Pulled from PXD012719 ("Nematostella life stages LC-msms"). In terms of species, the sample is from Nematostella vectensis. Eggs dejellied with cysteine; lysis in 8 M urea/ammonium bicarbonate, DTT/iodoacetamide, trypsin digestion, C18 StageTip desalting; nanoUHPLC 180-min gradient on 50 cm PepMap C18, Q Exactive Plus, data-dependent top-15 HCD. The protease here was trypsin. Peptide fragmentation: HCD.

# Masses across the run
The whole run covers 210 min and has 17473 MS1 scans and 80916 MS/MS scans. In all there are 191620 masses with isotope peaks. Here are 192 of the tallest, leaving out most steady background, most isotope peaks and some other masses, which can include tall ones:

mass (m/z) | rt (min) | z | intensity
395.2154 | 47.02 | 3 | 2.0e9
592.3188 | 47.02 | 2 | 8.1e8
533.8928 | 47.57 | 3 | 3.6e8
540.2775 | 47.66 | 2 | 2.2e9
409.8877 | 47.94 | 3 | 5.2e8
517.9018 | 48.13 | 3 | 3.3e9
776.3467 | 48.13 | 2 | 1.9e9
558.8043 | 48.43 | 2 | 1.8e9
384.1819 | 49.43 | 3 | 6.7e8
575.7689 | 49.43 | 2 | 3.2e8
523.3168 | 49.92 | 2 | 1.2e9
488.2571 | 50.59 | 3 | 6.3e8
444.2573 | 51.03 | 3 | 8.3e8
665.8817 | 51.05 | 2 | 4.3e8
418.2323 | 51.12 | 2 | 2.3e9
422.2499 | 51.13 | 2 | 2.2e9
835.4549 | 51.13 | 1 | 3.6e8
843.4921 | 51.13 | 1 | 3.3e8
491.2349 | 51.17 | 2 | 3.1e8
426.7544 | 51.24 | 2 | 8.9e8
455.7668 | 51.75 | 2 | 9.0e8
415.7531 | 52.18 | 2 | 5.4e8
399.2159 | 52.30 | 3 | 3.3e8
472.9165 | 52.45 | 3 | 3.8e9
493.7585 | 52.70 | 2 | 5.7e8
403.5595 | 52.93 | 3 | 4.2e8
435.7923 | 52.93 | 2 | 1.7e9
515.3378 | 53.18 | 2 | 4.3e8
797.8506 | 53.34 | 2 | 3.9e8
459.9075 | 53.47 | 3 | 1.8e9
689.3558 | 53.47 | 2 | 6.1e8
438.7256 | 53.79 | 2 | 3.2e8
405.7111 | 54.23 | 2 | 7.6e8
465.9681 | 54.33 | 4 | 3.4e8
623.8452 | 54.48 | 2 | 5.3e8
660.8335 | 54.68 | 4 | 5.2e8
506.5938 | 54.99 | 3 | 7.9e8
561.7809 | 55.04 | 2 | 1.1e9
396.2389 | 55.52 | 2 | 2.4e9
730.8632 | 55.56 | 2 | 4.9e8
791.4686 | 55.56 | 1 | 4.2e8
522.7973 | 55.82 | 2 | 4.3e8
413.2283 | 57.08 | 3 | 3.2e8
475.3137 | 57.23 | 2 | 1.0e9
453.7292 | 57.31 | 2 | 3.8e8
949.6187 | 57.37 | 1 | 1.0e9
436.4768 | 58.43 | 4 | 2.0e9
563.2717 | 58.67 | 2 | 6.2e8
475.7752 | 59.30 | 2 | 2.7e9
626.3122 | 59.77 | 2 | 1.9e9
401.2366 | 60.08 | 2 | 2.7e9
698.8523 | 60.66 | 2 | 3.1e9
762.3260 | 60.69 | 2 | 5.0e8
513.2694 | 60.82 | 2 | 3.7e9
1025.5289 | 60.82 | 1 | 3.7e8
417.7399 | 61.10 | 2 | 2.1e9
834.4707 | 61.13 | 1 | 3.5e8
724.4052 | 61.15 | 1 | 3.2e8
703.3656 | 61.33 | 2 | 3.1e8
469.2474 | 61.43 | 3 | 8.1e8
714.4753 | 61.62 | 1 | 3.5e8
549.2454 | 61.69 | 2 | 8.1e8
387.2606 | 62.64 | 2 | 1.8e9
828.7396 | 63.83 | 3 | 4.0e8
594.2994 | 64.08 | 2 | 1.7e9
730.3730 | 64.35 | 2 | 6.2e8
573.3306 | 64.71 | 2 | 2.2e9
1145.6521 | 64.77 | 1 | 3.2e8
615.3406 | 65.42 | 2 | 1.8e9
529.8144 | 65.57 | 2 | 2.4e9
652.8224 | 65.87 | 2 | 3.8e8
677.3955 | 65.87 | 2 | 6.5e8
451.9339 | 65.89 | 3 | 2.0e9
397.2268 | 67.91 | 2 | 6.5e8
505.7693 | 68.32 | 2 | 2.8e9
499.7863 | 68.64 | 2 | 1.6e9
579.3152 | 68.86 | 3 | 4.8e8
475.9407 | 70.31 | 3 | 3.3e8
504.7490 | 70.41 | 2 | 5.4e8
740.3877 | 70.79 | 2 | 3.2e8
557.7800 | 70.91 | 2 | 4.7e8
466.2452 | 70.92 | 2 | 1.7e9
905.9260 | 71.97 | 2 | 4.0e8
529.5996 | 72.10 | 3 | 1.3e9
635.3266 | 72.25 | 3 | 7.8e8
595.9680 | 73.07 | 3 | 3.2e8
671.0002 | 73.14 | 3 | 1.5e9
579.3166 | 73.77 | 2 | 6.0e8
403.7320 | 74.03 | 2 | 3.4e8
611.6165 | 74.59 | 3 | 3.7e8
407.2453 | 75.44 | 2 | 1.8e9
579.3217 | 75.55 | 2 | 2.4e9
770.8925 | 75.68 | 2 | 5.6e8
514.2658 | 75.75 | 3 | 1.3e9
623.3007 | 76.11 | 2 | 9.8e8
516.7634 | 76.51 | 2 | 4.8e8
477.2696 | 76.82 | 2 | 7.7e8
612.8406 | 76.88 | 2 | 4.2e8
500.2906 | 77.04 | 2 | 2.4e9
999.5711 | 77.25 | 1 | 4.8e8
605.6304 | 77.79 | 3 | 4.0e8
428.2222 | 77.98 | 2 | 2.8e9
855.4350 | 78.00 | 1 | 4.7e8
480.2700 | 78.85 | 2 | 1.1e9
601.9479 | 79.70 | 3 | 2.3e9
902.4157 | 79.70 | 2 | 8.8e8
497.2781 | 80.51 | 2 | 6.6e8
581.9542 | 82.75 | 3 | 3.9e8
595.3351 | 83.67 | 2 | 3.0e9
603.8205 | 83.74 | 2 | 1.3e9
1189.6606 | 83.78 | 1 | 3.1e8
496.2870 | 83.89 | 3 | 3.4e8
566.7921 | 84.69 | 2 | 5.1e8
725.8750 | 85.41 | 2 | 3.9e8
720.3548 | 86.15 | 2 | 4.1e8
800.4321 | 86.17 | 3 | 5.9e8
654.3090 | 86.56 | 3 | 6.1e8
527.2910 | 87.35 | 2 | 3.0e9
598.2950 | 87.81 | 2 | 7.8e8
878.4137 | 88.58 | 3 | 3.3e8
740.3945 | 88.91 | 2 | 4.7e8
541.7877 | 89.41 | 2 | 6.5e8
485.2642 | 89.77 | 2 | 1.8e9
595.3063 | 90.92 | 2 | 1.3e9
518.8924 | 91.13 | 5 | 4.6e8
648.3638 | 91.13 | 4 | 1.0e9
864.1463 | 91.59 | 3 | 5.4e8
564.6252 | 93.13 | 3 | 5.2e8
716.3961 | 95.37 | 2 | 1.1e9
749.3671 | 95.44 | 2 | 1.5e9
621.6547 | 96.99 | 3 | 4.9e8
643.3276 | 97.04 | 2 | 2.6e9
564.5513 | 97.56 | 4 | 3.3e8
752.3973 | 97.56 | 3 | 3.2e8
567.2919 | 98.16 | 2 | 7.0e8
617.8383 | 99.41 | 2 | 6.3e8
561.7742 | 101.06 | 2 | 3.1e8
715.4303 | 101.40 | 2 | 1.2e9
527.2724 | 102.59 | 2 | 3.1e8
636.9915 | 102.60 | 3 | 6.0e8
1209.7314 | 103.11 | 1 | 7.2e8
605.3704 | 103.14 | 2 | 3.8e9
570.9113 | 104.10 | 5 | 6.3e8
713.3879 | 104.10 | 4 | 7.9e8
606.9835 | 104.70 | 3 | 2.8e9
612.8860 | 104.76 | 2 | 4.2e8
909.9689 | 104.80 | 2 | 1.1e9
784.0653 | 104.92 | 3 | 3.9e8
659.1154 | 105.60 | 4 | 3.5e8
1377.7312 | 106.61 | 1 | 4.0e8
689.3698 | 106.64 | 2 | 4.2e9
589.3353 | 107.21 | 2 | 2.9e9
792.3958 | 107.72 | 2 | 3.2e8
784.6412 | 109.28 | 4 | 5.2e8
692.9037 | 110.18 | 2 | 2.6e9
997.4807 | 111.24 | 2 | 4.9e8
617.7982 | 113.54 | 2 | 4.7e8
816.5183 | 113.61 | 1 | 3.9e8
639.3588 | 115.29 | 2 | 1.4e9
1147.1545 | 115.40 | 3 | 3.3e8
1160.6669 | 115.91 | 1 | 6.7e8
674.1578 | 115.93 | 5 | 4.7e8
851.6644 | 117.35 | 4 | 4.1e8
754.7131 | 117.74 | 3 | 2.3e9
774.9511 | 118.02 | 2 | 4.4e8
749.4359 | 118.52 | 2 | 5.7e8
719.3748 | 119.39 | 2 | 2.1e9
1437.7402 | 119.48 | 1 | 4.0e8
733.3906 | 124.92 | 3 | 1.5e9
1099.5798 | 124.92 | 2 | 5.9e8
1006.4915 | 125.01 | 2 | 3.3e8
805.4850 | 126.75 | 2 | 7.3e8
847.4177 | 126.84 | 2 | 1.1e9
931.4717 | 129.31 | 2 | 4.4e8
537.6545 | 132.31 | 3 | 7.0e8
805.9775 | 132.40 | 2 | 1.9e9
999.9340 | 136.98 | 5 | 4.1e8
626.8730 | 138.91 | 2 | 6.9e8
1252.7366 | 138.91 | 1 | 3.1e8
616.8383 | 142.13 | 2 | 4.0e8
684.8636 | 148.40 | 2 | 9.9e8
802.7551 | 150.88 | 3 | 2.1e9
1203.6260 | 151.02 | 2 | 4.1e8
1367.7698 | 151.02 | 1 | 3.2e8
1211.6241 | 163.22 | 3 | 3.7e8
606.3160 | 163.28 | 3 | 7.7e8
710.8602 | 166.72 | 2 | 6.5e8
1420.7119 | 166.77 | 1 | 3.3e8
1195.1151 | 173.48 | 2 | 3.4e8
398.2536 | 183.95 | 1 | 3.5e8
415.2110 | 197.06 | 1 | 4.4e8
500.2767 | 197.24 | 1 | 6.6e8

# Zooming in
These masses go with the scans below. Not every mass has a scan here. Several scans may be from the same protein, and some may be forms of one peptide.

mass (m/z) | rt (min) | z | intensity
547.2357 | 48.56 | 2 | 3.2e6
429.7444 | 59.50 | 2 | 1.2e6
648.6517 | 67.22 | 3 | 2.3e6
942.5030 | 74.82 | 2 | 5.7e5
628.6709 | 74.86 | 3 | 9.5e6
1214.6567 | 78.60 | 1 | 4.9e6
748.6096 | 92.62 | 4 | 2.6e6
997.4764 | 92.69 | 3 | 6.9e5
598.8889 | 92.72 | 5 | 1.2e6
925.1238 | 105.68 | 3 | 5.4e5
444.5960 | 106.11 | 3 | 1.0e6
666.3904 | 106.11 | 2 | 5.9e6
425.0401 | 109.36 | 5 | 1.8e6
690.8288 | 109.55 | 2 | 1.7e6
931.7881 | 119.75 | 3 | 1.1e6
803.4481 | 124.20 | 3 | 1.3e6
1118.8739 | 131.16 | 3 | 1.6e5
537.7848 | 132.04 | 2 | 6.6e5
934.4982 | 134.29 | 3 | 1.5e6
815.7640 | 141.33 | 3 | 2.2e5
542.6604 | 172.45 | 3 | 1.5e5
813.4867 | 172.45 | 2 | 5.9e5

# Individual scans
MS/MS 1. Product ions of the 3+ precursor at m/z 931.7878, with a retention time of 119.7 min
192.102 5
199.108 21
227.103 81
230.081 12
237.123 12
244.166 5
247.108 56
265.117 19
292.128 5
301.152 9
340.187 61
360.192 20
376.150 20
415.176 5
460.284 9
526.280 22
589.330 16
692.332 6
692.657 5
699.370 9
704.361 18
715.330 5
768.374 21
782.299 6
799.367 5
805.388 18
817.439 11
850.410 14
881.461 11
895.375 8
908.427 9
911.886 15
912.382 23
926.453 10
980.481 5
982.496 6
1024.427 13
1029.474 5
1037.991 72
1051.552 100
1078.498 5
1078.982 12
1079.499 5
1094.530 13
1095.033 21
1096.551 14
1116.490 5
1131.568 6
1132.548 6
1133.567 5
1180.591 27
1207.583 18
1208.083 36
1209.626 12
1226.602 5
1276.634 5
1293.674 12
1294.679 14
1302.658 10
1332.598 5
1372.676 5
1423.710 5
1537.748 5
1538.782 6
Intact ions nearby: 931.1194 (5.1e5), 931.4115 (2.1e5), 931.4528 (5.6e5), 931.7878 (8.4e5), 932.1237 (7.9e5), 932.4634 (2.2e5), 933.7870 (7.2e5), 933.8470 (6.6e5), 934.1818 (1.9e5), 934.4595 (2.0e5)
Peptide matches: {"YTLPELPYDYNELEPHIDEATLR selected as M+2": 0.99}
Protein: Superoxide dismutase (NEMVEDRAFT_v1g94316, A7RUV6)
Fragment ions:
192.102 5 ?
199.108 21 int. PE-CO
227.103 81 int. PE
230.081 12 ?
237.123 12 a2+
244.166 5 ?
247.108 56 b2-H2O+
265.117 19 b2+
292.128 5 ?
301.152 9 ?
340.187 61 int. LPE
360.192 20 b3-H2O+
376.150 20 int. PYD
415.176 5 ?
460.284 9 y4+
526.280 22 y9++
589.330 16 y5+
692.332 6 ?
692.657 5 ?
699.370 9 b6-H2O+
704.361 18 y6+
715.330 5 int. PELPYD
768.374 21 ?
782.299 6 int. PYDYNE
799.367 5 ?
805.388 18 y20+++
817.439 11 y7+
850.410 14 y14++
881.461 11 ?
895.375 8 ?
908.427 9 ?
911.886 15 ?
912.382 23 ?
926.453 10 ?
980.481 5 ?
982.496 6 ?
1024.427 13 ?
1029.474 5 y17-NH3++
1037.991 72 y17++
1051.552 100 y9+
1078.498 5 ?
1078.982 12 ?
1079.499 5 ?
1094.530 13 y18++
1095.033 21 y18++ 13C
1096.551 14 ?
1116.490 5 ?
1131.568 6 ?
1132.548 6 ?
1133.567 5 ?
1180.591 27 y10+
1207.583 18 y20++
1208.083 36 y20++ 13C
1209.626 12 ?
1226.602 5 ?
1276.634 5 y11-NH3+
1293.674 12 y11+
1294.679 14 y11+ 13C
1302.658 10 ?
1332.598 5 ?
1372.676 5 ?
1423.710 5 ?
1537.748 5 ?
1538.782 6 ?

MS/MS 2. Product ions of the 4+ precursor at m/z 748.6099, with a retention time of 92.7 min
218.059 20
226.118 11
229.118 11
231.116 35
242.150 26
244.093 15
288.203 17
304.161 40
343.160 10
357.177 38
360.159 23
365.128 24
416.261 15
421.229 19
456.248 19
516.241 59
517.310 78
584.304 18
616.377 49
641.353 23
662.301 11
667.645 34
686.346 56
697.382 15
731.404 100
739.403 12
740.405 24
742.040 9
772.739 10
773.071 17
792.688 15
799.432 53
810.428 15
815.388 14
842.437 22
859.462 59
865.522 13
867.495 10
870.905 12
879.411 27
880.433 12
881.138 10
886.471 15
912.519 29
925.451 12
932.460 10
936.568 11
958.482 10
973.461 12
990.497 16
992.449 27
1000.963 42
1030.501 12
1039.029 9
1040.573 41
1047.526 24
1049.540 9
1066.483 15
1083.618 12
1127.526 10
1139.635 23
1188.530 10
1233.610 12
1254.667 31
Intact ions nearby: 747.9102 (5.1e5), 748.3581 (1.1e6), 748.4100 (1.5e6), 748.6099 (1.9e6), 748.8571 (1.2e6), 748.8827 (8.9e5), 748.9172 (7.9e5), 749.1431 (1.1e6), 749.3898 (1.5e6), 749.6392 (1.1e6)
Peptide matches: {"C[Carbamidomethyl]GFQDGHLLVHVHEQWGMQDVTQLR selected as M+1": 0.99}
Protein: Uncharacterized protein (NEMVEDRAFT_v1g246312, A7SN52)
Fragment ions:
218.059 20 b2+
226.118 11 ?
229.118 11 ?
231.116 35 ?
242.150 26 int. QL
244.093 15 int. QD
288.203 17 y2+
304.161 40 ?
343.160 10 int. QDV
357.177 38 ?
360.159 23 ?
365.128 24 b3+
416.261 15 y3+
421.229 19 y7-H2O++
456.248 19 ?
516.241 59 ?
517.310 78 y4+
584.304 18 ?
616.377 49 y5+
641.353 23 ?
662.301 11 ?
667.645 34 b17+++
686.346 56 ?
697.382 15 ?
731.404 100 y6+
739.403 12 ?
740.405 24 ?
742.040 9 ?
772.739 10 ?
773.071 17 ?
792.688 15 ?
799.432 53 ?
810.428 15 ?
815.388 14 b14++
842.437 22 y7-NH3+
859.462 59 y7+
865.522 13 ?
867.495 10 ?
870.905 12 b15-NH3++
879.411 27 b15++
880.433 12 ?
881.138 10 ?
886.471 15 ?
912.519 29 ?
925.451 12 ?
932.460 10 ?
936.568 11 ?
958.482 10 ?
973.461 12 ?
990.497 16 y8+
992.449 27 b17-NH3++
1000.963 42 b17++
1030.501 12 y9-NH3+
1039.029 9 ?
1040.573 41 ?
1047.526 24 y9+
1049.540 9 ?
1066.483 15 b18++
1083.618 12 ?
1127.526 10 b10+
1139.635 23 ?
1188.530 10 ?
1233.610 12 y10+
1254.667 31 ?

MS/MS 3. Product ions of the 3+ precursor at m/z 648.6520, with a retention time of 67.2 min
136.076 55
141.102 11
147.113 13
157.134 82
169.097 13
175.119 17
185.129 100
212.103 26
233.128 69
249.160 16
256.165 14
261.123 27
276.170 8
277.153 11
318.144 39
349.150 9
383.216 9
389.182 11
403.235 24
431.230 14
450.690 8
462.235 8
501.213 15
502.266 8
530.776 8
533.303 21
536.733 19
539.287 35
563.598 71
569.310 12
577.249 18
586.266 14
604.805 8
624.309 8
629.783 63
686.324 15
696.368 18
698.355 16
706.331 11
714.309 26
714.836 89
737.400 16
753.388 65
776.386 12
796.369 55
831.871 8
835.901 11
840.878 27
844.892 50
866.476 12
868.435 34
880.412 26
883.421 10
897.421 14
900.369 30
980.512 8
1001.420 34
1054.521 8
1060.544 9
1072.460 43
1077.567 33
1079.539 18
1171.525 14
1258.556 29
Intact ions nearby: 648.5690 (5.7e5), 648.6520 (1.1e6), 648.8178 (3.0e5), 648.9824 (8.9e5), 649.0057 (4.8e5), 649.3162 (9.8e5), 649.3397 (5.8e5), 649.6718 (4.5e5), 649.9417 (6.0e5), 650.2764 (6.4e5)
Peptide matches: {"ALAPYGISVATGEHC[Carbamidomethyl]QNR": 0.99}
Protein: Mitochondrial enolase superfamily member 1 (NEMVEDRAFT_v1g157829, A7RF96)
Fragment ions:
136.076 55 imm Y
141.102 11 int. AP-CO
147.113 13 ?
157.134 82 a2+
169.097 13 int. AP
175.119 17 y1+
185.129 100 b2+
212.103 26 ?
233.128 69 int. PY-CO
249.160 16 ?
256.165 14 b3+
261.123 27 int. PY
276.170 8 ?
277.153 11 ?
318.144 39 int. PYG
349.150 9 ?
383.216 9 ?
389.182 11 int. APYG
403.235 24 ?
431.230 14 int. PYGI
450.690 8 y7++
462.235 8 ?
501.213 15 y8++
502.266 8 ?
530.776 8 ?
533.303 21 ?
536.733 19 y9++
539.287 35 ?
563.598 71 y15+++
569.310 12 ?
577.249 18 y4+
586.266 14 y10++
604.805 8 ?
624.309 8 ?
629.783 63 y11++
686.324 15 y12++
696.368 18 ?
698.355 16 ?
706.331 11 ?
714.309 26 y5+
714.836 89 y13++
737.400 16 ?
753.388 65 ?
776.386 12 ?
796.369 55 y14++
831.871 8 ?
835.901 11 ?
840.878 27 ?
844.892 50 y15++
866.476 12 ?
868.435 34 ?
880.412 26 y16++
883.421 10 ?
897.421 14 ?
900.369 30 y7+
980.512 8 ?
1001.420 34 y8+
1054.521 8 ?
1060.544 9 ?
1072.460 43 y9+
1077.567 33 ?
1079.539 18 ?
1171.525 14 y10+
1258.556 29 y11+

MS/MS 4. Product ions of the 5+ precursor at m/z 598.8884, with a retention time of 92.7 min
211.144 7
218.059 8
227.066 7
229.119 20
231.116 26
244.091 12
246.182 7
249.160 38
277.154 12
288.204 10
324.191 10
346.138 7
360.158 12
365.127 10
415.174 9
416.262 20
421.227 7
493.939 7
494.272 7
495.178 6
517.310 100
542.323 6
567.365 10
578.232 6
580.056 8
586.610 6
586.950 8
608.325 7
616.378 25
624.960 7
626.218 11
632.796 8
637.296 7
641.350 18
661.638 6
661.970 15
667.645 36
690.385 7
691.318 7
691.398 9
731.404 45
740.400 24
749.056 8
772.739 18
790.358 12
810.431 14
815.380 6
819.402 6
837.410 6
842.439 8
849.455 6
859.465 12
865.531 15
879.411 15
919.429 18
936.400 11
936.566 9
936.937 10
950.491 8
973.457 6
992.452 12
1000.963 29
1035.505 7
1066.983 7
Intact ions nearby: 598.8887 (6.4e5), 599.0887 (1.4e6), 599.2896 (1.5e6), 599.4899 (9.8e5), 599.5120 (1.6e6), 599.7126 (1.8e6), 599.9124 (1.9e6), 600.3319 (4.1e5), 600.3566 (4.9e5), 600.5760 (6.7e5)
Peptide matches: {"C[Carbamidomethyl]GFQDGHLLVHVHEQWGMQDVTQLR": 0.99}
Protein: Uncharacterized protein (NEMVEDRAFT_v1g246312, A7SN52)
Fragment ions:
211.144 7 ?
218.059 8 b2+
227.066 7 ?
229.119 20 ?
231.116 26 ?
244.091 12 int. QD
246.182 7 ?
249.160 38 ?
277.154 12 ?
288.204 10 y2+
324.191 10 ?
346.138 7 ?
360.158 12 ?
365.127 10 b3+
415.174 9 ?
416.262 20 y3+
421.227 7 y7-H2O++
493.939 7 ?
494.272 7 ?
495.178 6 ?
517.310 100 y4+
542.323 6 ?
567.365 10 ?
578.232 6 ?
580.056 8 ?
586.610 6 b15+++
586.950 8 ?
608.325 7 ?
616.378 25 y5+
624.960 7 ?
626.218 11 ?
632.796 8 b11++
637.296 7 ?
641.350 18 ?
661.638 6 ?
661.970 15 ?
667.645 36 b17+++
690.385 7 ?
691.318 7 ?
691.398 9 ?
731.404 45 y6+
740.400 24 ?
749.056 8 ?
772.739 18 ?
790.358 12 ?
810.431 14 ?
815.380 6 b14++
819.402 6 ?
837.410 6 ?
842.439 8 y7-NH3+
849.455 6 ?
859.465 12 y7+
865.531 15 ?
879.411 15 b15++
919.429 18 ?
936.400 11 ?
936.566 9 ?
936.937 10 ?
950.491 8 ?
973.457 6 ?
992.452 12 b17-NH3++
1000.963 29 b17++
1035.505 7 ?
1066.983 7 ?

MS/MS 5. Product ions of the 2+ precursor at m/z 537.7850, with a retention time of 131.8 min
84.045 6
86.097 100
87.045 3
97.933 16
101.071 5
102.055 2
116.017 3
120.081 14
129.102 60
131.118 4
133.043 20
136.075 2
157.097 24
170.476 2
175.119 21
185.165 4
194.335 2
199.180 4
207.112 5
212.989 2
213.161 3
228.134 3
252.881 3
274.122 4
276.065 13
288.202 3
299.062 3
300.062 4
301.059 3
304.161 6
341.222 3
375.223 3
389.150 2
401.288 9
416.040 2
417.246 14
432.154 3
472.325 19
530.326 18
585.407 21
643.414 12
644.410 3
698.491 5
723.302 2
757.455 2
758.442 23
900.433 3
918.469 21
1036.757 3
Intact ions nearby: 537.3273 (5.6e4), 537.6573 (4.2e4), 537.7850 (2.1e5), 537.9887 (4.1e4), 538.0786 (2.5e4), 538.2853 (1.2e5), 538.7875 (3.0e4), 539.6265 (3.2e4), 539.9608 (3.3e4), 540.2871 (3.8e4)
Peptide matches: {"[Carbamyl]-IC[Carbamidomethyl]DLLLER": 0.90}
Protein: Uncharacterized protein (NEMVEDRAFT_v1g246312, A7SN52)
Fragment ions:
84.045 6 imm E-H2O
86.097 100 imm L/I
87.045 3 ?
97.933 16 ?
101.071 5 ?
102.055 2 imm E
116.017 3 ?
120.081 14 ?
129.102 60 a1+
131.118 4 ?
133.043 20 imm C(cam)
136.075 2 ?
157.097 24 b1+
170.476 2 ?
175.119 21 y1+
185.165 4 ?
194.335 2 ?
199.180 4 ?
207.112 5 ?
212.989 2 ?
213.161 3 ?
228.134 3 ?
252.881 3 ?
274.122 4 ?
276.065 13 int. C[Carbamidomethyl]D
288.202 3 ?
299.062 3 ?
300.062 4 ?
301.059 3 ?
304.161 6 y2+
341.222 3 ?
375.223 3 ?
389.150 2 int. C[Carbamidomethyl]DL
401.288 9 ?
416.040 2 ?
417.246 14 y3+
432.154 3 b3+
472.325 19 ?
530.326 18 y4+
585.407 21 ?
643.414 12 y5+
644.410 3 ?
698.491 5 ?
723.302 2 ?
757.455 2 ?
758.442 23 y6+
900.433 3 b7+
918.469 21 y7+
1036.757 3 ?

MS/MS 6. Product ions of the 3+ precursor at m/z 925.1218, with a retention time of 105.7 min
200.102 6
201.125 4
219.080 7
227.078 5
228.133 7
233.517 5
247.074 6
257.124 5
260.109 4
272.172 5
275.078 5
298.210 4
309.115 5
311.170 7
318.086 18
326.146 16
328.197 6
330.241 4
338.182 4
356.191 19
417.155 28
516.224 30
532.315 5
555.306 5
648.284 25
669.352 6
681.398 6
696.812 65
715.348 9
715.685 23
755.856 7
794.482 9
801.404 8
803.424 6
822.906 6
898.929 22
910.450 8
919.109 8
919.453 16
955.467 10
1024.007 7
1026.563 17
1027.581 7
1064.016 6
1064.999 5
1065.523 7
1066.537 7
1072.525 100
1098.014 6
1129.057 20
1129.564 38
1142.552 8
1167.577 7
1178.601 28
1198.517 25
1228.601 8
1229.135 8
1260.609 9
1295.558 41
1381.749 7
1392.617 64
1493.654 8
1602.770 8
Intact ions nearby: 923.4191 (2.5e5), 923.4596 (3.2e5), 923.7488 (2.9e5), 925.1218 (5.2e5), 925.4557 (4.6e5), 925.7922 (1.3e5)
Peptide matches: {"QAGVPDKNIILMTPPPIC[Carbamidomethyl]EEMYEK": 0.90}
Protein: SGNH hydrolase-type esterase domain-containing protein (NEMVEDRAFT_v1g89791, A7RQB2)
Fragment ions:
200.102 6 b2+
201.125 4 ?
219.080 7 ?
227.078 5 ?
228.133 7 int. AGV
233.517 5 ?
247.074 6 ?
257.124 5 b3+
260.109 4 ?
272.172 5 ?
275.078 5 ?
298.210 4 ?
309.115 5 ?
311.170 7 ?
318.086 18 ?
326.146 16 ?
328.197 6 a4+
330.241 4 ?
338.182 4 b4-H2O+
356.191 19 b4+
417.155 28 ?
516.224 30 ?
532.315 5 ?
555.306 5 ?
648.284 25 y10++
669.352 6 ?
681.398 6 ?
696.812 65 y11++
715.348 9 ?
715.685 23 ?
755.856 7 ?
794.482 9 ?
801.404 8 ?
803.424 6 ?
822.906 6 ?
898.929 22 ?
910.450 8 ?
919.109 8 parent-H2O+++
919.453 16 parent-NH3+++
955.467 10 ?
1024.007 7 ?
1026.563 17 ?
1027.581 7 ?
1064.016 6 ?
1064.999 5 ?
1065.523 7 ?
1066.537 7 ?
1072.525 100 ?
1098.014 6 ?
1129.057 20 ?
1129.564 38 ?
1142.552 8 ?
1167.577 7 ?
1178.601 28 ?
1198.517 25 y9+
1228.601 8 ?
1229.135 8 ?
1260.609 9 ?
1295.558 41 y10+
1381.749 7 b13+
1392.617 64 y11+
1493.654 8 y12+
1602.770 8 ?

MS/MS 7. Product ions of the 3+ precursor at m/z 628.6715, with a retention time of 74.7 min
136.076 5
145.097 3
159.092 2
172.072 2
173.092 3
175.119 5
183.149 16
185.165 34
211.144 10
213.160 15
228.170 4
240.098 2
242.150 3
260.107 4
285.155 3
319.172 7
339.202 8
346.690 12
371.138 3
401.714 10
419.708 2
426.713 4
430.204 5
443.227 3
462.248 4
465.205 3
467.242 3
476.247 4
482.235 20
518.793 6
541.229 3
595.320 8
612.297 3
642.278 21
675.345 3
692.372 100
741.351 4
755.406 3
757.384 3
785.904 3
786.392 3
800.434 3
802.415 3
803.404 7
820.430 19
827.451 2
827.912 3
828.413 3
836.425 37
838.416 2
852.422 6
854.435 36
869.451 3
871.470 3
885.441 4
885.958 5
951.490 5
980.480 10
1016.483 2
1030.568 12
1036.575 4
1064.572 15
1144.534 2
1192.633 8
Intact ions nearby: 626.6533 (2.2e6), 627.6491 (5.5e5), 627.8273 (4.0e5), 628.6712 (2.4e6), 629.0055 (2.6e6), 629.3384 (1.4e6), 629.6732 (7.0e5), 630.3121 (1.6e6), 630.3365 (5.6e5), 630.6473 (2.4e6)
Peptide matches: {"IVTGRDPDPLQPIYGSR": 0.99}
Protein: Uncharacterized protein (NEMVEDRAFT_v1g246312, A7SN52)
Fragment ions:
136.076 5 imm Y
145.097 3 ?
159.092 2 ?
172.072 2 ?
173.092 3 ?
175.119 5 y1+
183.149 16 int. PL-CO
185.165 34 a2+
211.144 10 int. PL
213.160 15 b2+
228.170 4 ?
240.098 2 ?
242.150 3 int. LQ
260.107 4 ?
285.155 3 ?
319.172 7 y3+
339.202 8 int. PLQ
346.690 12 y6++
371.138 3 ?
401.714 10 y7-H2O++
419.708 2 ?
426.713 4 ?
430.204 5 int. TGRD
443.227 3 ?
462.248 4 ?
465.205 3 y4-NH3+
467.242 3 b9-H2O++
476.247 4 b9++
482.235 20 y4+
518.793 6 ?
541.229 3 ?
595.320 8 y5+
612.297 3 ?
642.278 21 ?
675.345 3 y6-NH3+
692.372 100 y6+
741.351 4 ?
755.406 3 ?
757.384 3 y13++
785.904 3 y14++
786.392 3 ?
800.434 3 ?
802.415 3 y7-H2O+
803.404 7 y7-NH3+
820.430 19 y7+
827.451 2 ?
827.912 3 y15-NH3++
828.413 3 y15-NH3++ 13C
836.425 37 y15++
838.416 2 ?
852.422 6 ?
854.435 36 b8+
869.451 3 ?
871.470 3 ?
885.441 4 ?
885.958 5 y16++
951.490 5 b9+
980.480 10 ?
1016.483 2 ?
1030.568 12 y9+
1036.575 4 a10+
1064.572 15 b10+
1144.534 2 ?
1192.633 8 b11+

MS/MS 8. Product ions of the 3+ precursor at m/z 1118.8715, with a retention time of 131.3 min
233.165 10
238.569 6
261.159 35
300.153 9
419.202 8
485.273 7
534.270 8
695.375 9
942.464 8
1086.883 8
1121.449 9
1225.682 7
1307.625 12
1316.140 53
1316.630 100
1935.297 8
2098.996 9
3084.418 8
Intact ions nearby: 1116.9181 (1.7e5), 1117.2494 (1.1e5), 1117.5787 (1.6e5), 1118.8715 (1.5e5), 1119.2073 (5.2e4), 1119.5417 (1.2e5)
Peptide matches: {"LFLEGYPAYTTSAGWLGYTDKQIEDLC[Carbamidomethyl]N[Deamidated]K": 0.35, "LFLEGYPAYTTSAGWLGYTDKQIEDLC[Carbamidomethyl]NK selected as M+1": 0.20}
Protein: Mitochondrial enolase superfamily member 1 (NEMVEDRAFT_v1g157829, A7RF96), if the peptide is right
Fragment ions (top candidate):
233.165 10 a2+
238.569 6 ?
261.159 35 b2+
300.153 9 int. LEG
419.202 8 ?
485.273 7 b4-H2O+
534.270 8 ?
695.375 9 ?
942.464 8 y15++
1086.883 8 ?
1121.449 9 ?
1225.682 7 ?
1307.625 12 y23-H2O++
1316.140 53 ?
1316.630 100 y23++
1935.297 8 ?
2098.996 9 y18+
3084.418 8 ?

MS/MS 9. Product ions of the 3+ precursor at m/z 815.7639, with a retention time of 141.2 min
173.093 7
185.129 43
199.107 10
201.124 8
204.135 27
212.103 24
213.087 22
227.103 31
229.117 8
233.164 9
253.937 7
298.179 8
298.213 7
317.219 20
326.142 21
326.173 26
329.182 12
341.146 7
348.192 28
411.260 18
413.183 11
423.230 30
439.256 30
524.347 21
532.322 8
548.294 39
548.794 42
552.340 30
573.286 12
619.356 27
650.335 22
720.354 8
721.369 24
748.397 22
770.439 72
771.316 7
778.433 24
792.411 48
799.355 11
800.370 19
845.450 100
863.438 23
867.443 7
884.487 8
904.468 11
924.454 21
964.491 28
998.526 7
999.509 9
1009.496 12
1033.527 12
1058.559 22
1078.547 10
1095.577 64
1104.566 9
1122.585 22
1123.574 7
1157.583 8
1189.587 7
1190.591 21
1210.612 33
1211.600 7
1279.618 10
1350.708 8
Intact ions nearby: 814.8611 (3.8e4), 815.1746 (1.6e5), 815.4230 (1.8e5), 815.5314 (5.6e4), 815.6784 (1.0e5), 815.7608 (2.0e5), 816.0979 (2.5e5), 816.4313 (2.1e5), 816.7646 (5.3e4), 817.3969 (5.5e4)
Peptide matches: {"LPDILPEWSAIDPNNPENLLGK": 0.99}
Protein: SGNH hydrolase-type esterase domain-containing protein (NEMVEDRAFT_v1g89791, A7RQB2)
Fragment ions:
173.093 7 ?
185.129 43 ?
199.107 10 ?
201.124 8 ?
204.135 27 y2+
212.103 24 ?
213.087 22 ?
227.103 31 ?
229.117 8 ?
233.164 9 ?
253.937 7 ?
298.179 8 a3+
298.213 7 ?
317.219 20 y3+
326.142 21 ?
326.173 26 b3+
329.182 12 ?
341.146 7 int. NPE
348.192 28 ?
411.260 18 a4+
413.183 11 int. PEW
423.230 30 ?
439.256 30 b4+
524.347 21 a5+
532.322 8 ?
548.294 39 y10++
548.794 42 y10++ 13C
552.340 30 b5+
573.286 12 ?
619.356 27 ?
650.335 22 ?
720.354 8 ?
721.369 24 ?
748.397 22 ?
770.439 72 y7+
771.316 7 ?
778.433 24 b7+
792.411 48 ?
799.355 11 ?
800.370 19 ?
845.450 100 ?
863.438 23 ?
867.443 7 ?
884.487 8 y8+
904.468 11 ?
924.454 21 ?
964.491 28 ?
998.526 7 y9+
999.509 9 ?
1009.496 12 ?
1033.527 12 b9-H2O+
1058.559 22 ?
1078.547 10 y10-NH3+
1095.577 64 y10+
1104.566 9 b10-H2O+
1122.585 22 b10+
1123.574 7 ?
1157.583 8 y21-H2O++
1189.587 7 ?
1190.591 21 ?
1210.612 33 y11+
1211.600 7 ?
1279.618 10 ?
1350.708 8 b12+
Further peaks fit a co-eluting peptide: LAIFSDKFQTGLDLEFNKMNVPESFLPR [z=4] - b2+ = 185.129 | b3+ = 298.213 | y4+ = 532.322 | y5+ = 619.356 | y6+ = 748.397 | y7+ = 845.450 | y9+ = 1058.559

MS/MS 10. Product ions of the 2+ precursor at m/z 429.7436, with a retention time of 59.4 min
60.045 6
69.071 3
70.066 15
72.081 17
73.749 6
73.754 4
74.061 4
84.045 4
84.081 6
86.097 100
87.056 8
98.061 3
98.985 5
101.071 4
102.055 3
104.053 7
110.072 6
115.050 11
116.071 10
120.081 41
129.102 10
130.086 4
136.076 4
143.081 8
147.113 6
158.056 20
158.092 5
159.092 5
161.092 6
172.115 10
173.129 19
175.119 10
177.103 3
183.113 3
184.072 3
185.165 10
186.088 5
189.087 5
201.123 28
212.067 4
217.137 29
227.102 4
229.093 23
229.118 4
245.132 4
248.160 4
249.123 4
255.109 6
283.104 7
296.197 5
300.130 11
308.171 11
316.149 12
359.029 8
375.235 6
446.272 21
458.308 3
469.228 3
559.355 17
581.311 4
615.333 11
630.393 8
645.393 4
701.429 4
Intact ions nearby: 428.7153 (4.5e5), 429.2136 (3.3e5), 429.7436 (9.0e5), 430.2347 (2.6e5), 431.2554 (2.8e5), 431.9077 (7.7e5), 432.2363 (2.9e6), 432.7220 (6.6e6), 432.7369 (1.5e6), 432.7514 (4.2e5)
Peptide matches: {"[Carbamyl]-NAAIAVTR": 0.85}
Protein: Uncharacterized protein (NEMVEDRAFT_v1g246312, A7SN52)
Fragment ions:
60.045 6 ?
69.071 3 ?
70.066 15 ?
72.081 17 imm V
73.749 6 ?
73.754 4 ?
74.061 4 imm T
84.045 4 ?
84.081 6 ?
86.097 100 imm L/I
87.056 8 imm N
98.061 3 ?
98.985 5 ?
101.071 4 ?
102.055 3 ?
104.053 7 ?
110.072 6 ?
115.050 11 ?
116.071 10 ?
120.081 41 ?
129.102 10 ?
130.086 4 ?
136.076 4 ?
143.081 8 ?
147.113 6 ?
158.056 20 b1+
158.092 5 y1-NH3+
159.092 5 ?
161.092 6 ?
172.115 10 ?
173.129 19 ?
175.119 10 y1+
177.103 3 ?
183.113 3 ?
184.072 3 ?
185.165 10 ?
186.088 5 ?
189.087 5 ?
201.123 28 ?
212.067 4 b2-NH3+
217.137 29 ?
227.102 4 ?
229.093 23 b2+
229.118 4 ?
245.132 4 ?
248.160 4 ?
249.123 4 ?
255.109 6 ?
283.104 7 b3-NH3+
296.197 5 ?
300.130 11 b3+
308.171 11 ?
316.149 12 ?
359.029 8 ?
375.235 6 y3+
446.272 21 y4+
458.308 3 ?
469.228 3 ?
559.355 17 y5+
581.311 4 ?
615.333 11 ?
630.393 8 y6+
645.393 4 ?
701.429 4 y7+

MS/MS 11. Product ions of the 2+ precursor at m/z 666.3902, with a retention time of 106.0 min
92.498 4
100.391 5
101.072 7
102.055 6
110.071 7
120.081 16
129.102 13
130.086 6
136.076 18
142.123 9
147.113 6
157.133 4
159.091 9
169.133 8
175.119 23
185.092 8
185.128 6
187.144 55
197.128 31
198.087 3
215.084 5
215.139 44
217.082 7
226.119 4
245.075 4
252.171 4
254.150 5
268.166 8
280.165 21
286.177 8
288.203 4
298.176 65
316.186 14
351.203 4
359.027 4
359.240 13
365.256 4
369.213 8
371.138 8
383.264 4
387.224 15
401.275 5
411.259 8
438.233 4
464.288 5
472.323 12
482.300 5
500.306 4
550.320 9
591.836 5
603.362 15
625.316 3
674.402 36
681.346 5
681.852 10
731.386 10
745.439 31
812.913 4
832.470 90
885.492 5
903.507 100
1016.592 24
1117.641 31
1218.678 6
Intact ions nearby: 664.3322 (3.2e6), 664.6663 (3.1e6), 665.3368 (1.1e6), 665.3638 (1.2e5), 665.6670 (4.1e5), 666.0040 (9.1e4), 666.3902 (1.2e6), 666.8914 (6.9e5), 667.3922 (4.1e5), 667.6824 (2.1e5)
Peptide matches: {"ITTLASAAMIALR": 0.99}
Protein: Uncharacterized protein (NEMVEDRAFT_v1g246312, A7SN52)
Fragment ions:
92.498 4 ?
100.391 5 ?
101.072 7 ?
102.055 6 ?
110.071 7 ?
120.081 16 ?
129.102 13 ?
130.086 6 ?
136.076 18 ?
142.123 9 ?
147.113 6 ?
157.133 4 int. LA-CO
159.091 9 ?
169.133 8 ?
175.119 23 y1+
185.092 8 ?
185.128 6 int. LA
187.144 55 a2+
197.128 31 b2-H2O+
198.087 3 ?
215.084 5 ?
215.139 44 b2+
217.082 7 ?
226.119 4 ?
245.075 4 ?
252.171 4 ?
254.150 5 ?
268.166 8 int. TLA-H2O
280.165 21 ?
286.177 8 int. TLA
288.203 4 y2+
298.176 65 b3-H2O+
316.186 14 b3+
351.203 4 ?
359.027 4 ?
359.240 13 y3+
365.256 4 ?
369.213 8 ?
371.138 8 ?
383.264 4 ?
387.224 15 int. TTLA
401.275 5 ?
411.259 8 b4-H2O+
438.233 4 ?
464.288 5 ?
472.323 12 y4+
482.300 5 b5-H2O+
500.306 4 b5+
550.320 9 y11-H2O++
591.836 5 ?
603.362 15 y5+
625.316 3 ?
674.402 36 y6+
681.346 5 ?
681.852 10 ?
731.386 10 ?
745.439 31 y7+
812.913 4 ?
832.470 90 y8+
885.492 5 y9-H2O+
903.507 100 y9+
1016.592 24 y10+
1117.641 31 y11+
1218.678 6 y12+

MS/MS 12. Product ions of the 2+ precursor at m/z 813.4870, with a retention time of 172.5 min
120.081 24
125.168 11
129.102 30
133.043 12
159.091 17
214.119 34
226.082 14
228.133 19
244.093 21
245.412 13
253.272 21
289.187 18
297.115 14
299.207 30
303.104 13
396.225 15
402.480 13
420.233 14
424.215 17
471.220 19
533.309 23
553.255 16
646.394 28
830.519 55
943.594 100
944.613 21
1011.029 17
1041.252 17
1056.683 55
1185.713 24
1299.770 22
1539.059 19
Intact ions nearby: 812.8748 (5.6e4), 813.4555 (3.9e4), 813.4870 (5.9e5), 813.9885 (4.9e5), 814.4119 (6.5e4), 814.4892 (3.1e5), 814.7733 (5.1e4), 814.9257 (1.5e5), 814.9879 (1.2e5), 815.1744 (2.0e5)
Peptide matches: {"VGGLNEIIAILLMAAK": 0.99}
Protein: Mitochondrial enolase superfamily member 1 (NEMVEDRAFT_v1g157829, A7RF96)
Fragment ions:
120.081 24 ?
125.168 11 ?
129.102 30 a2+
133.043 12 ?
159.091 17 ?
214.119 34 b3+
226.082 14 int. NE-H2O
228.133 19 int. LN
244.093 21 int. NE
245.412 13 ?
253.272 21 ?
289.187 18 y3+
297.115 14 ?
299.207 30 ?
303.104 13 ?
396.225 15 ?
402.480 13 ?
420.233 14 y4+
424.215 17 b5-NH3+
471.220 19 ?
533.309 23 y5+
553.255 16 b6-NH3+
646.394 28 y6+
830.519 55 y8+
943.594 100 y9+
944.613 21 ?
1011.029 17 ?
1041.252 17 ?
1056.683 55 y10+
1185.713 24 y11+
1299.770 22 y12+
1539.059 19 ?

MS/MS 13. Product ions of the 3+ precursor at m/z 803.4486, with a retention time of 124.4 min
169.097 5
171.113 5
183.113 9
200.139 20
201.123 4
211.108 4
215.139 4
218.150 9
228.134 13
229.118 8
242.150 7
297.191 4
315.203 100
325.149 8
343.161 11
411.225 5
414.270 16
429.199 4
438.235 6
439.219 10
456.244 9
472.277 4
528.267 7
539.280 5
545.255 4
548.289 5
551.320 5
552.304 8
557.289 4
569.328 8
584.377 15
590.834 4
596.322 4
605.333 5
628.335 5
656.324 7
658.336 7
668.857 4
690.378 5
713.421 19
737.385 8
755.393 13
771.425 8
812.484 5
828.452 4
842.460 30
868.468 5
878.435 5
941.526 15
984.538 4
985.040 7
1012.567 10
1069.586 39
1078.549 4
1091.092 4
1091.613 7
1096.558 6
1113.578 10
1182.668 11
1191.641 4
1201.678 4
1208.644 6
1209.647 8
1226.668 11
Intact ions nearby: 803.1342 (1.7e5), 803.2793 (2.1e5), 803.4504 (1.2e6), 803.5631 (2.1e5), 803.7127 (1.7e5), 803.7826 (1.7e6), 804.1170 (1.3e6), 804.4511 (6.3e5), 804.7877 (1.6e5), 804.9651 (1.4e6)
Peptide matches: {"LNAALKDIVEILRNNEQIPDK selected as M+2": 0.40}
Protein: Superoxide dismutase (NEMVEDRAFT_v1g94316, A7RUV6), if the peptide is right
Fragment ions:
169.097 5 ?
171.113 5 ?
183.113 9 ?
200.139 20 a2+
201.123 4 ?
211.108 4 b2-NH3+
215.139 4 ?
218.150 9 ?
228.134 13 b2+
229.118 8 ?
242.150 7 ?
297.191 4 b6-H2O++
315.203 100 ?
325.149 8 ?
343.161 11 ?
411.225 5 ?
414.270 16 ?
429.199 4 ?
438.235 6 ?
439.219 10 ?
456.244 9 ?
472.277 4 y4+
528.267 7 ?
539.280 5 ?
545.255 4 ?
548.289 5 y9-H2O++
551.320 5 ?
552.304 8 ?
557.289 4 y9++
569.328 8 ?
584.377 15 ?
590.834 4 ?
596.322 4 ?
605.333 5 ?
628.335 5 ?
656.324 7 ?
658.336 7 ?
668.857 4 ?
690.378 5 ?
713.421 19 ?
737.385 8 ?
755.393 13 ?
771.425 8 ?
812.484 5 ?
828.452 4 ?
842.460 30 ?
868.468 5 ?
878.435 5 ?
941.526 15 ?
984.538 4 ?
985.040 7 ?
1012.567 10 ?
1069.586 39 ?
1078.549 4 ?
1091.092 4 ?
1091.613 7 ?
1096.558 6 y9-NH3+
1113.578 10 y9+
1182.668 11 ?
1191.641 4 ?
1201.678 4 ?
1208.644 6 y10-H2O+
1209.647 8 y10-NH3+
1226.668 11 y10+

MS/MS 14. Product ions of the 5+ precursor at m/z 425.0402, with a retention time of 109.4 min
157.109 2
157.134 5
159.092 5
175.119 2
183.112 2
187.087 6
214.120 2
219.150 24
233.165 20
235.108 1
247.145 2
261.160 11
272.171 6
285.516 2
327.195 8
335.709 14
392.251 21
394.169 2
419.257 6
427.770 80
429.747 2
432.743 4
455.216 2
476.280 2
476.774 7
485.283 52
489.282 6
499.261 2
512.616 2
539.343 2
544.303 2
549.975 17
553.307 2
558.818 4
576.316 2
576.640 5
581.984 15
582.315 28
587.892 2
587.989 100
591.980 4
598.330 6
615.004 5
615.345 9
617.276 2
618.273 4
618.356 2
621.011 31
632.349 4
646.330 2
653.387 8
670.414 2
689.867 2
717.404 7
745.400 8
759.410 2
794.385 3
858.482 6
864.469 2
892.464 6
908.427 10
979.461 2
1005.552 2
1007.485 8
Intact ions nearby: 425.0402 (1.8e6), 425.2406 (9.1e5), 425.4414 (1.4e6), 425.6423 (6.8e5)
Peptide matches: {"IFVNLRDFFDAINKRPR": 0.99}
Protein: Uncharacterized protein (NEMVEDRAFT_v1g246312, A7SN52)
Fragment ions:
157.109 2 y1-H2O+
157.134 5 ?
159.092 5 ?
175.119 2 y1+
183.112 2 ?
187.087 6 ?
214.120 2 int. VN
219.150 24 int. FV-CO
233.165 20 a2+
235.108 1 ?
247.145 2 int. FV
261.160 11 b2+
272.171 6 y2+
285.516 2 y7+++
327.195 8 y5-NH3++
335.709 14 y5++
392.251 21 y6++
394.169 2 ?
419.257 6 y7-NH3++
427.770 80 y7++
429.747 2 b7++
432.743 4 ?
455.216 2 ?
476.280 2 y8-H2O++
476.774 7 y8-NH3++
485.283 52 y8++
489.282 6 ?
499.261 2 int. NLRD
512.616 2 ?
539.343 2 y4-NH3+
544.303 2 ?
549.975 17 y13+++
553.307 2 ?
558.818 4 y9++
576.316 2 ?
576.640 5 ?
581.984 15 ?
582.315 28 ?
587.892 2 ?
587.989 100 y14+++
591.980 4 ?
598.330 6 ?
615.004 5 ?
615.345 9 ?
617.276 2 ?
618.273 4 ?
618.356 2 ?
621.011 31 y15+++
632.349 4 y10++
646.330 2 ?
653.387 8 y5-NH3+
670.414 2 y5+
689.867 2 y11++
717.404 7 ?
745.400 8 ?
759.410 2 ?
794.385 3 ?
858.482 6 b7+
864.469 2 ?
892.464 6 ?
908.427 10 ?
979.461 2 ?
1005.552 2 b8+
1007.485 8 ?

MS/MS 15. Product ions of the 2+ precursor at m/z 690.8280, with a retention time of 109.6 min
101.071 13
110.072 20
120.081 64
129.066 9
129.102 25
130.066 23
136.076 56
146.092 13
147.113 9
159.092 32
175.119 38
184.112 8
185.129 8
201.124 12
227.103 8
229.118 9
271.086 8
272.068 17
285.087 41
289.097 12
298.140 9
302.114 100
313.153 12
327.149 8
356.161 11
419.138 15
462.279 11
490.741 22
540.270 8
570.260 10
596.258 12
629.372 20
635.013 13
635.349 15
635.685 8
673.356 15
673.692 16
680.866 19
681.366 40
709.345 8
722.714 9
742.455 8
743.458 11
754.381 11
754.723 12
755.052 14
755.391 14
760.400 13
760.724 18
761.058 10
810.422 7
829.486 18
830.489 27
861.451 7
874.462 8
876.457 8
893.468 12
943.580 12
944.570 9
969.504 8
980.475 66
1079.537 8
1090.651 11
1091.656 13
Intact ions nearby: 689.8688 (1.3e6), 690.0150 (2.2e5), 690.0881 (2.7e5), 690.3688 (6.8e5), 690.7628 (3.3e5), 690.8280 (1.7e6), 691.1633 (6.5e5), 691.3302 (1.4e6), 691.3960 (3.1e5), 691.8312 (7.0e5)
Peptide matches: {"WDVPEAIEYMK": 0.99}
Protein: Mitochondrial enolase superfamily member 1 (NEMVEDRAFT_v1g157829, A7RF96)
Fragment ions:
101.071 13 ?
110.072 20 ?
120.081 64 ?
129.066 9 ?
129.102 25 y1-H2O+
130.066 23 ?
136.076 56 imm Y
146.092 13 ?
147.113 9 y1+
159.092 32 imm W
175.119 38 ?
184.112 8 ?
185.129 8 ?
201.124 12 ?
227.103 8 ?
229.118 9 ?
271.086 8 ?
272.068 17 ?
285.087 41 ?
289.097 12 ?
298.140 9 int. PEA
302.114 100 b2+
313.153 12 ?
327.149 8 ?
356.161 11 ?
419.138 15 ?
462.279 11 ?
490.741 22 y8++
540.270 8 y9++
570.260 10 y4+
596.258 12 ?
629.372 20 ?
635.013 13 ?
635.349 15 ?
635.685 8 ?
673.356 15 ?
673.692 16 ?
680.866 19 ?
681.366 40 ?
709.345 8 ?
722.714 9 ?
742.455 8 ?
743.458 11 ?
754.381 11 y6+
754.723 12 ?
755.052 14 ?
755.391 14 ?
760.400 13 ?
760.724 18 ?
761.058 10 ?
810.422 7 ?
829.486 18 ?
830.489 27 ?
861.451 7 ?
874.462 8 ?
876.457 8 ?
893.468 12 ?
943.580 12 ?
944.570 9 ?
969.504 8 ?
980.475 66 y8+
1079.537 8 y9+
1090.651 11 ?
1091.656 13 ?

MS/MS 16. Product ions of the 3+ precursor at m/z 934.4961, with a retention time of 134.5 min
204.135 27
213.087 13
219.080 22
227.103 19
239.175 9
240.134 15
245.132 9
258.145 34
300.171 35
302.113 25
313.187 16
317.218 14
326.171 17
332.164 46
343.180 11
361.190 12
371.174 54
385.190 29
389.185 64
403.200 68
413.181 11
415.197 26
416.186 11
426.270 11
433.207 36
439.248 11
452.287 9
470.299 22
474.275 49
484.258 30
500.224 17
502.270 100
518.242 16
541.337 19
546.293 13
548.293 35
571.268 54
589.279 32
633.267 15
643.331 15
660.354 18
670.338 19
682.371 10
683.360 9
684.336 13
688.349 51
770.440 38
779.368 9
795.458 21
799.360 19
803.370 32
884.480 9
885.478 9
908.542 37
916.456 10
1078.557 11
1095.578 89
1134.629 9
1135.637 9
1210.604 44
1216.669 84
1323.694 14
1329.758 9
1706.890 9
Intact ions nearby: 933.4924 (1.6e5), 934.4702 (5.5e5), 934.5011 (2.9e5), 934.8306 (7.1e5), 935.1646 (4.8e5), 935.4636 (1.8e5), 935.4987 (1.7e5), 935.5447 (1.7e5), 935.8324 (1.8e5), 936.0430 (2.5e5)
Against scan 9, this peptide measures about 356.20 Da heavier. The peaks in common include scan 9's y2+, y3+, y7+, y8+, y10+, y10++ and y11+. Moved by the same mass: that scan's b3+ to 682.371 (b6+ here), b4+ to 795.458 (b7+ here), b5+ to 908.542 (b8+ here), b7+ to 1134.629 (b10+ here), b12+ to 1706.890 (b15+ here).
Peptide matches: {"LDKLPDILPEWSAIDPNNPENLLGK": 0.99}
Protein: SGNH hydrolase-type esterase domain-containing protein (NEMVEDRAFT_v1g89791, A7RQB2)
Fragment ions:
204.135 27 y2+
213.087 13 ?
219.080 22 ?
227.103 19 ?
239.175 9 ?
240.134 15 ?
245.132 9 ?
258.145 34 ?
300.171 35 ?
302.113 25 ?
313.187 16 ?
317.218 14 y3+
326.171 17 int. LPD
332.164 46 ?
343.180 11 ?
361.190 12 ?
371.174 54 ?
385.190 29 ?
389.185 64 ?
403.200 68 ?
413.181 11 int. PEW
415.197 26 ?
416.186 11 ?
426.270 11 ?
433.207 36 ?
439.248 11 ?
452.287 9 b4-H2O+
470.299 22 b4+
474.275 49 ?
484.258 30 ?
500.224 17 ?
502.270 100 ?
518.242 16 ?
541.337 19 ?
546.293 13 ?
548.293 35 y10++
571.268 54 ?
589.279 32 ?
633.267 15 ?
643.331 15 ?
660.354 18 ?
670.338 19 ?
682.371 10 b6+
683.360 9 ?
684.336 13 int. PEWSAI
688.349 51 ?
770.440 38 y7+
779.368 9 ?
795.458 21 b7+
799.360 19 ?
803.370 32 ?
884.480 9 y8+
885.478 9 y8+ 13C
908.542 37 b8+
916.456 10 ?
1078.557 11 y10-NH3+
1095.578 89 y10+
1134.629 9 b10+
1135.637 9 b10+ 13C
1210.604 44 y11+
1216.669 84 ?
1323.694 14 y12+
1329.758 9 ?
1706.890 9 b15+

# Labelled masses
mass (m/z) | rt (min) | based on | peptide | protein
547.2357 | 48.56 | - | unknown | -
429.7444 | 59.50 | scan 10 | [Carbamyl]-NAAIAVTR | Uncharacterized protein (A7SN52)
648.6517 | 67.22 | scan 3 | ALAPYGISVATGEHC[Carbamidomethyl]QNR | Mitochondrial enolase superfamily member 1 (A7RF96)
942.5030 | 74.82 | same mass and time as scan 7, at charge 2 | IVTGRDPDPLQPIYGSR | Uncharacterized protein (A7SN52)
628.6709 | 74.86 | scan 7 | IVTGRDPDPLQPIYGSR | Uncharacterized protein (A7SN52)
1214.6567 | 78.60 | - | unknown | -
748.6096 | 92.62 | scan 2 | C[Carbamidomethyl]GFQDGHLLVHVHEQWGMQDVTQLR selected as M+1 | Uncharacterized protein (A7SN52)
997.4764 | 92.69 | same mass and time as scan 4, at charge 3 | C[Carbamidomethyl]GFQDGHLLVHVHEQWGMQDVTQLR | Uncharacterized protein (A7SN52)
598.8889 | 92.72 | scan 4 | C[Carbamidomethyl]GFQDGHLLVHVHEQWGMQDVTQLR | Uncharacterized protein (A7SN52)
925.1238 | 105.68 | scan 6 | QAGVPDKNIILMTPPPIC[Carbamidomethyl]EEMYEK | SGNH hydrolase-type esterase domain-containing protein (A7RQB2)
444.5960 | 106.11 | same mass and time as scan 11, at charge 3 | ITTLASAAMIALR | Uncharacterized protein (A7SN52)
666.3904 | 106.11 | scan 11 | ITTLASAAMIALR | Uncharacterized protein (A7SN52)
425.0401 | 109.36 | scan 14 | IFVNLRDFFDAINKRPR | Uncharacterized protein (A7SN52)
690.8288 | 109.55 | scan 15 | WDVPEAIEYMK | Mitochondrial enolase superfamily member 1 (A7RF96)
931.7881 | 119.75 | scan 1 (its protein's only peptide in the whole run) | YTLPELPYDYNELEPHIDEATLR selected as M+2 | Superoxide dismutase (A7RUV6) (rests on one peptide)
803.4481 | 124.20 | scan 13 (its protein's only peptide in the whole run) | LNAALKDIVEILRNNEQIPDK selected as M+2 (only a guess) | Superoxide dismutase (A7RUV6), if the peptide is right (rests on one peptide)
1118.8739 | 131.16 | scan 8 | LFLEGYPAYTTSAGWLGYTDKQIEDLC[Carbamidomethyl]N[Deamidated]K (only a guess) | Mitochondrial enolase superfamily member 1 (A7RF96), if the peptide is right
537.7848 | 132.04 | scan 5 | [Carbamyl]-IC[Carbamidomethyl]DLLLER | Uncharacterized protein (A7SN52)
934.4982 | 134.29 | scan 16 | LDKLPDILPEWSAIDPNNPENLLGK | SGNH hydrolase-type esterase domain-containing protein (A7RQB2)
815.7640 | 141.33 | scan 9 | LPDILPEWSAIDPNNPENLLGK | SGNH hydrolase-type esterase domain-containing protein (A7RQB2)
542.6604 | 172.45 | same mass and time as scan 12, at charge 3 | VGGLNEIIAILLMAAK | Mitochondrial enolase superfamily member 1 (A7RF96)
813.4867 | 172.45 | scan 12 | VGGLNEIIAILLMAAK | Mitochondrial enolase superfamily member 1 (A7RF96)

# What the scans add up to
- Scans 2, 4, 5, 7, 10, 11 and 14: 6 peptides of Uncharacterized protein (NEMVEDRAFT_v1g246312, A7SN52). These scans cover residues 155-162, 177-193, 241-265, 316-340 and 372-384 of its 599 residues.
- Scans 3, 12 and 15: 3 peptides of Mitochondrial enolase superfamily member 1 (NEMVEDRAFT_v1g157829, A7RF96). These scans cover residues 252-262, 290-307 and 329-344 of its 442 residues. Scan 8 may belong here too.
- Scans 6, 9 and 16: 3 peptides of SGNH hydrolase-type esterase domain-containing protein (NEMVEDRAFT_v1g89791, A7RQB2). These scans cover residues 96-119 and 198-222 of its 226 residues.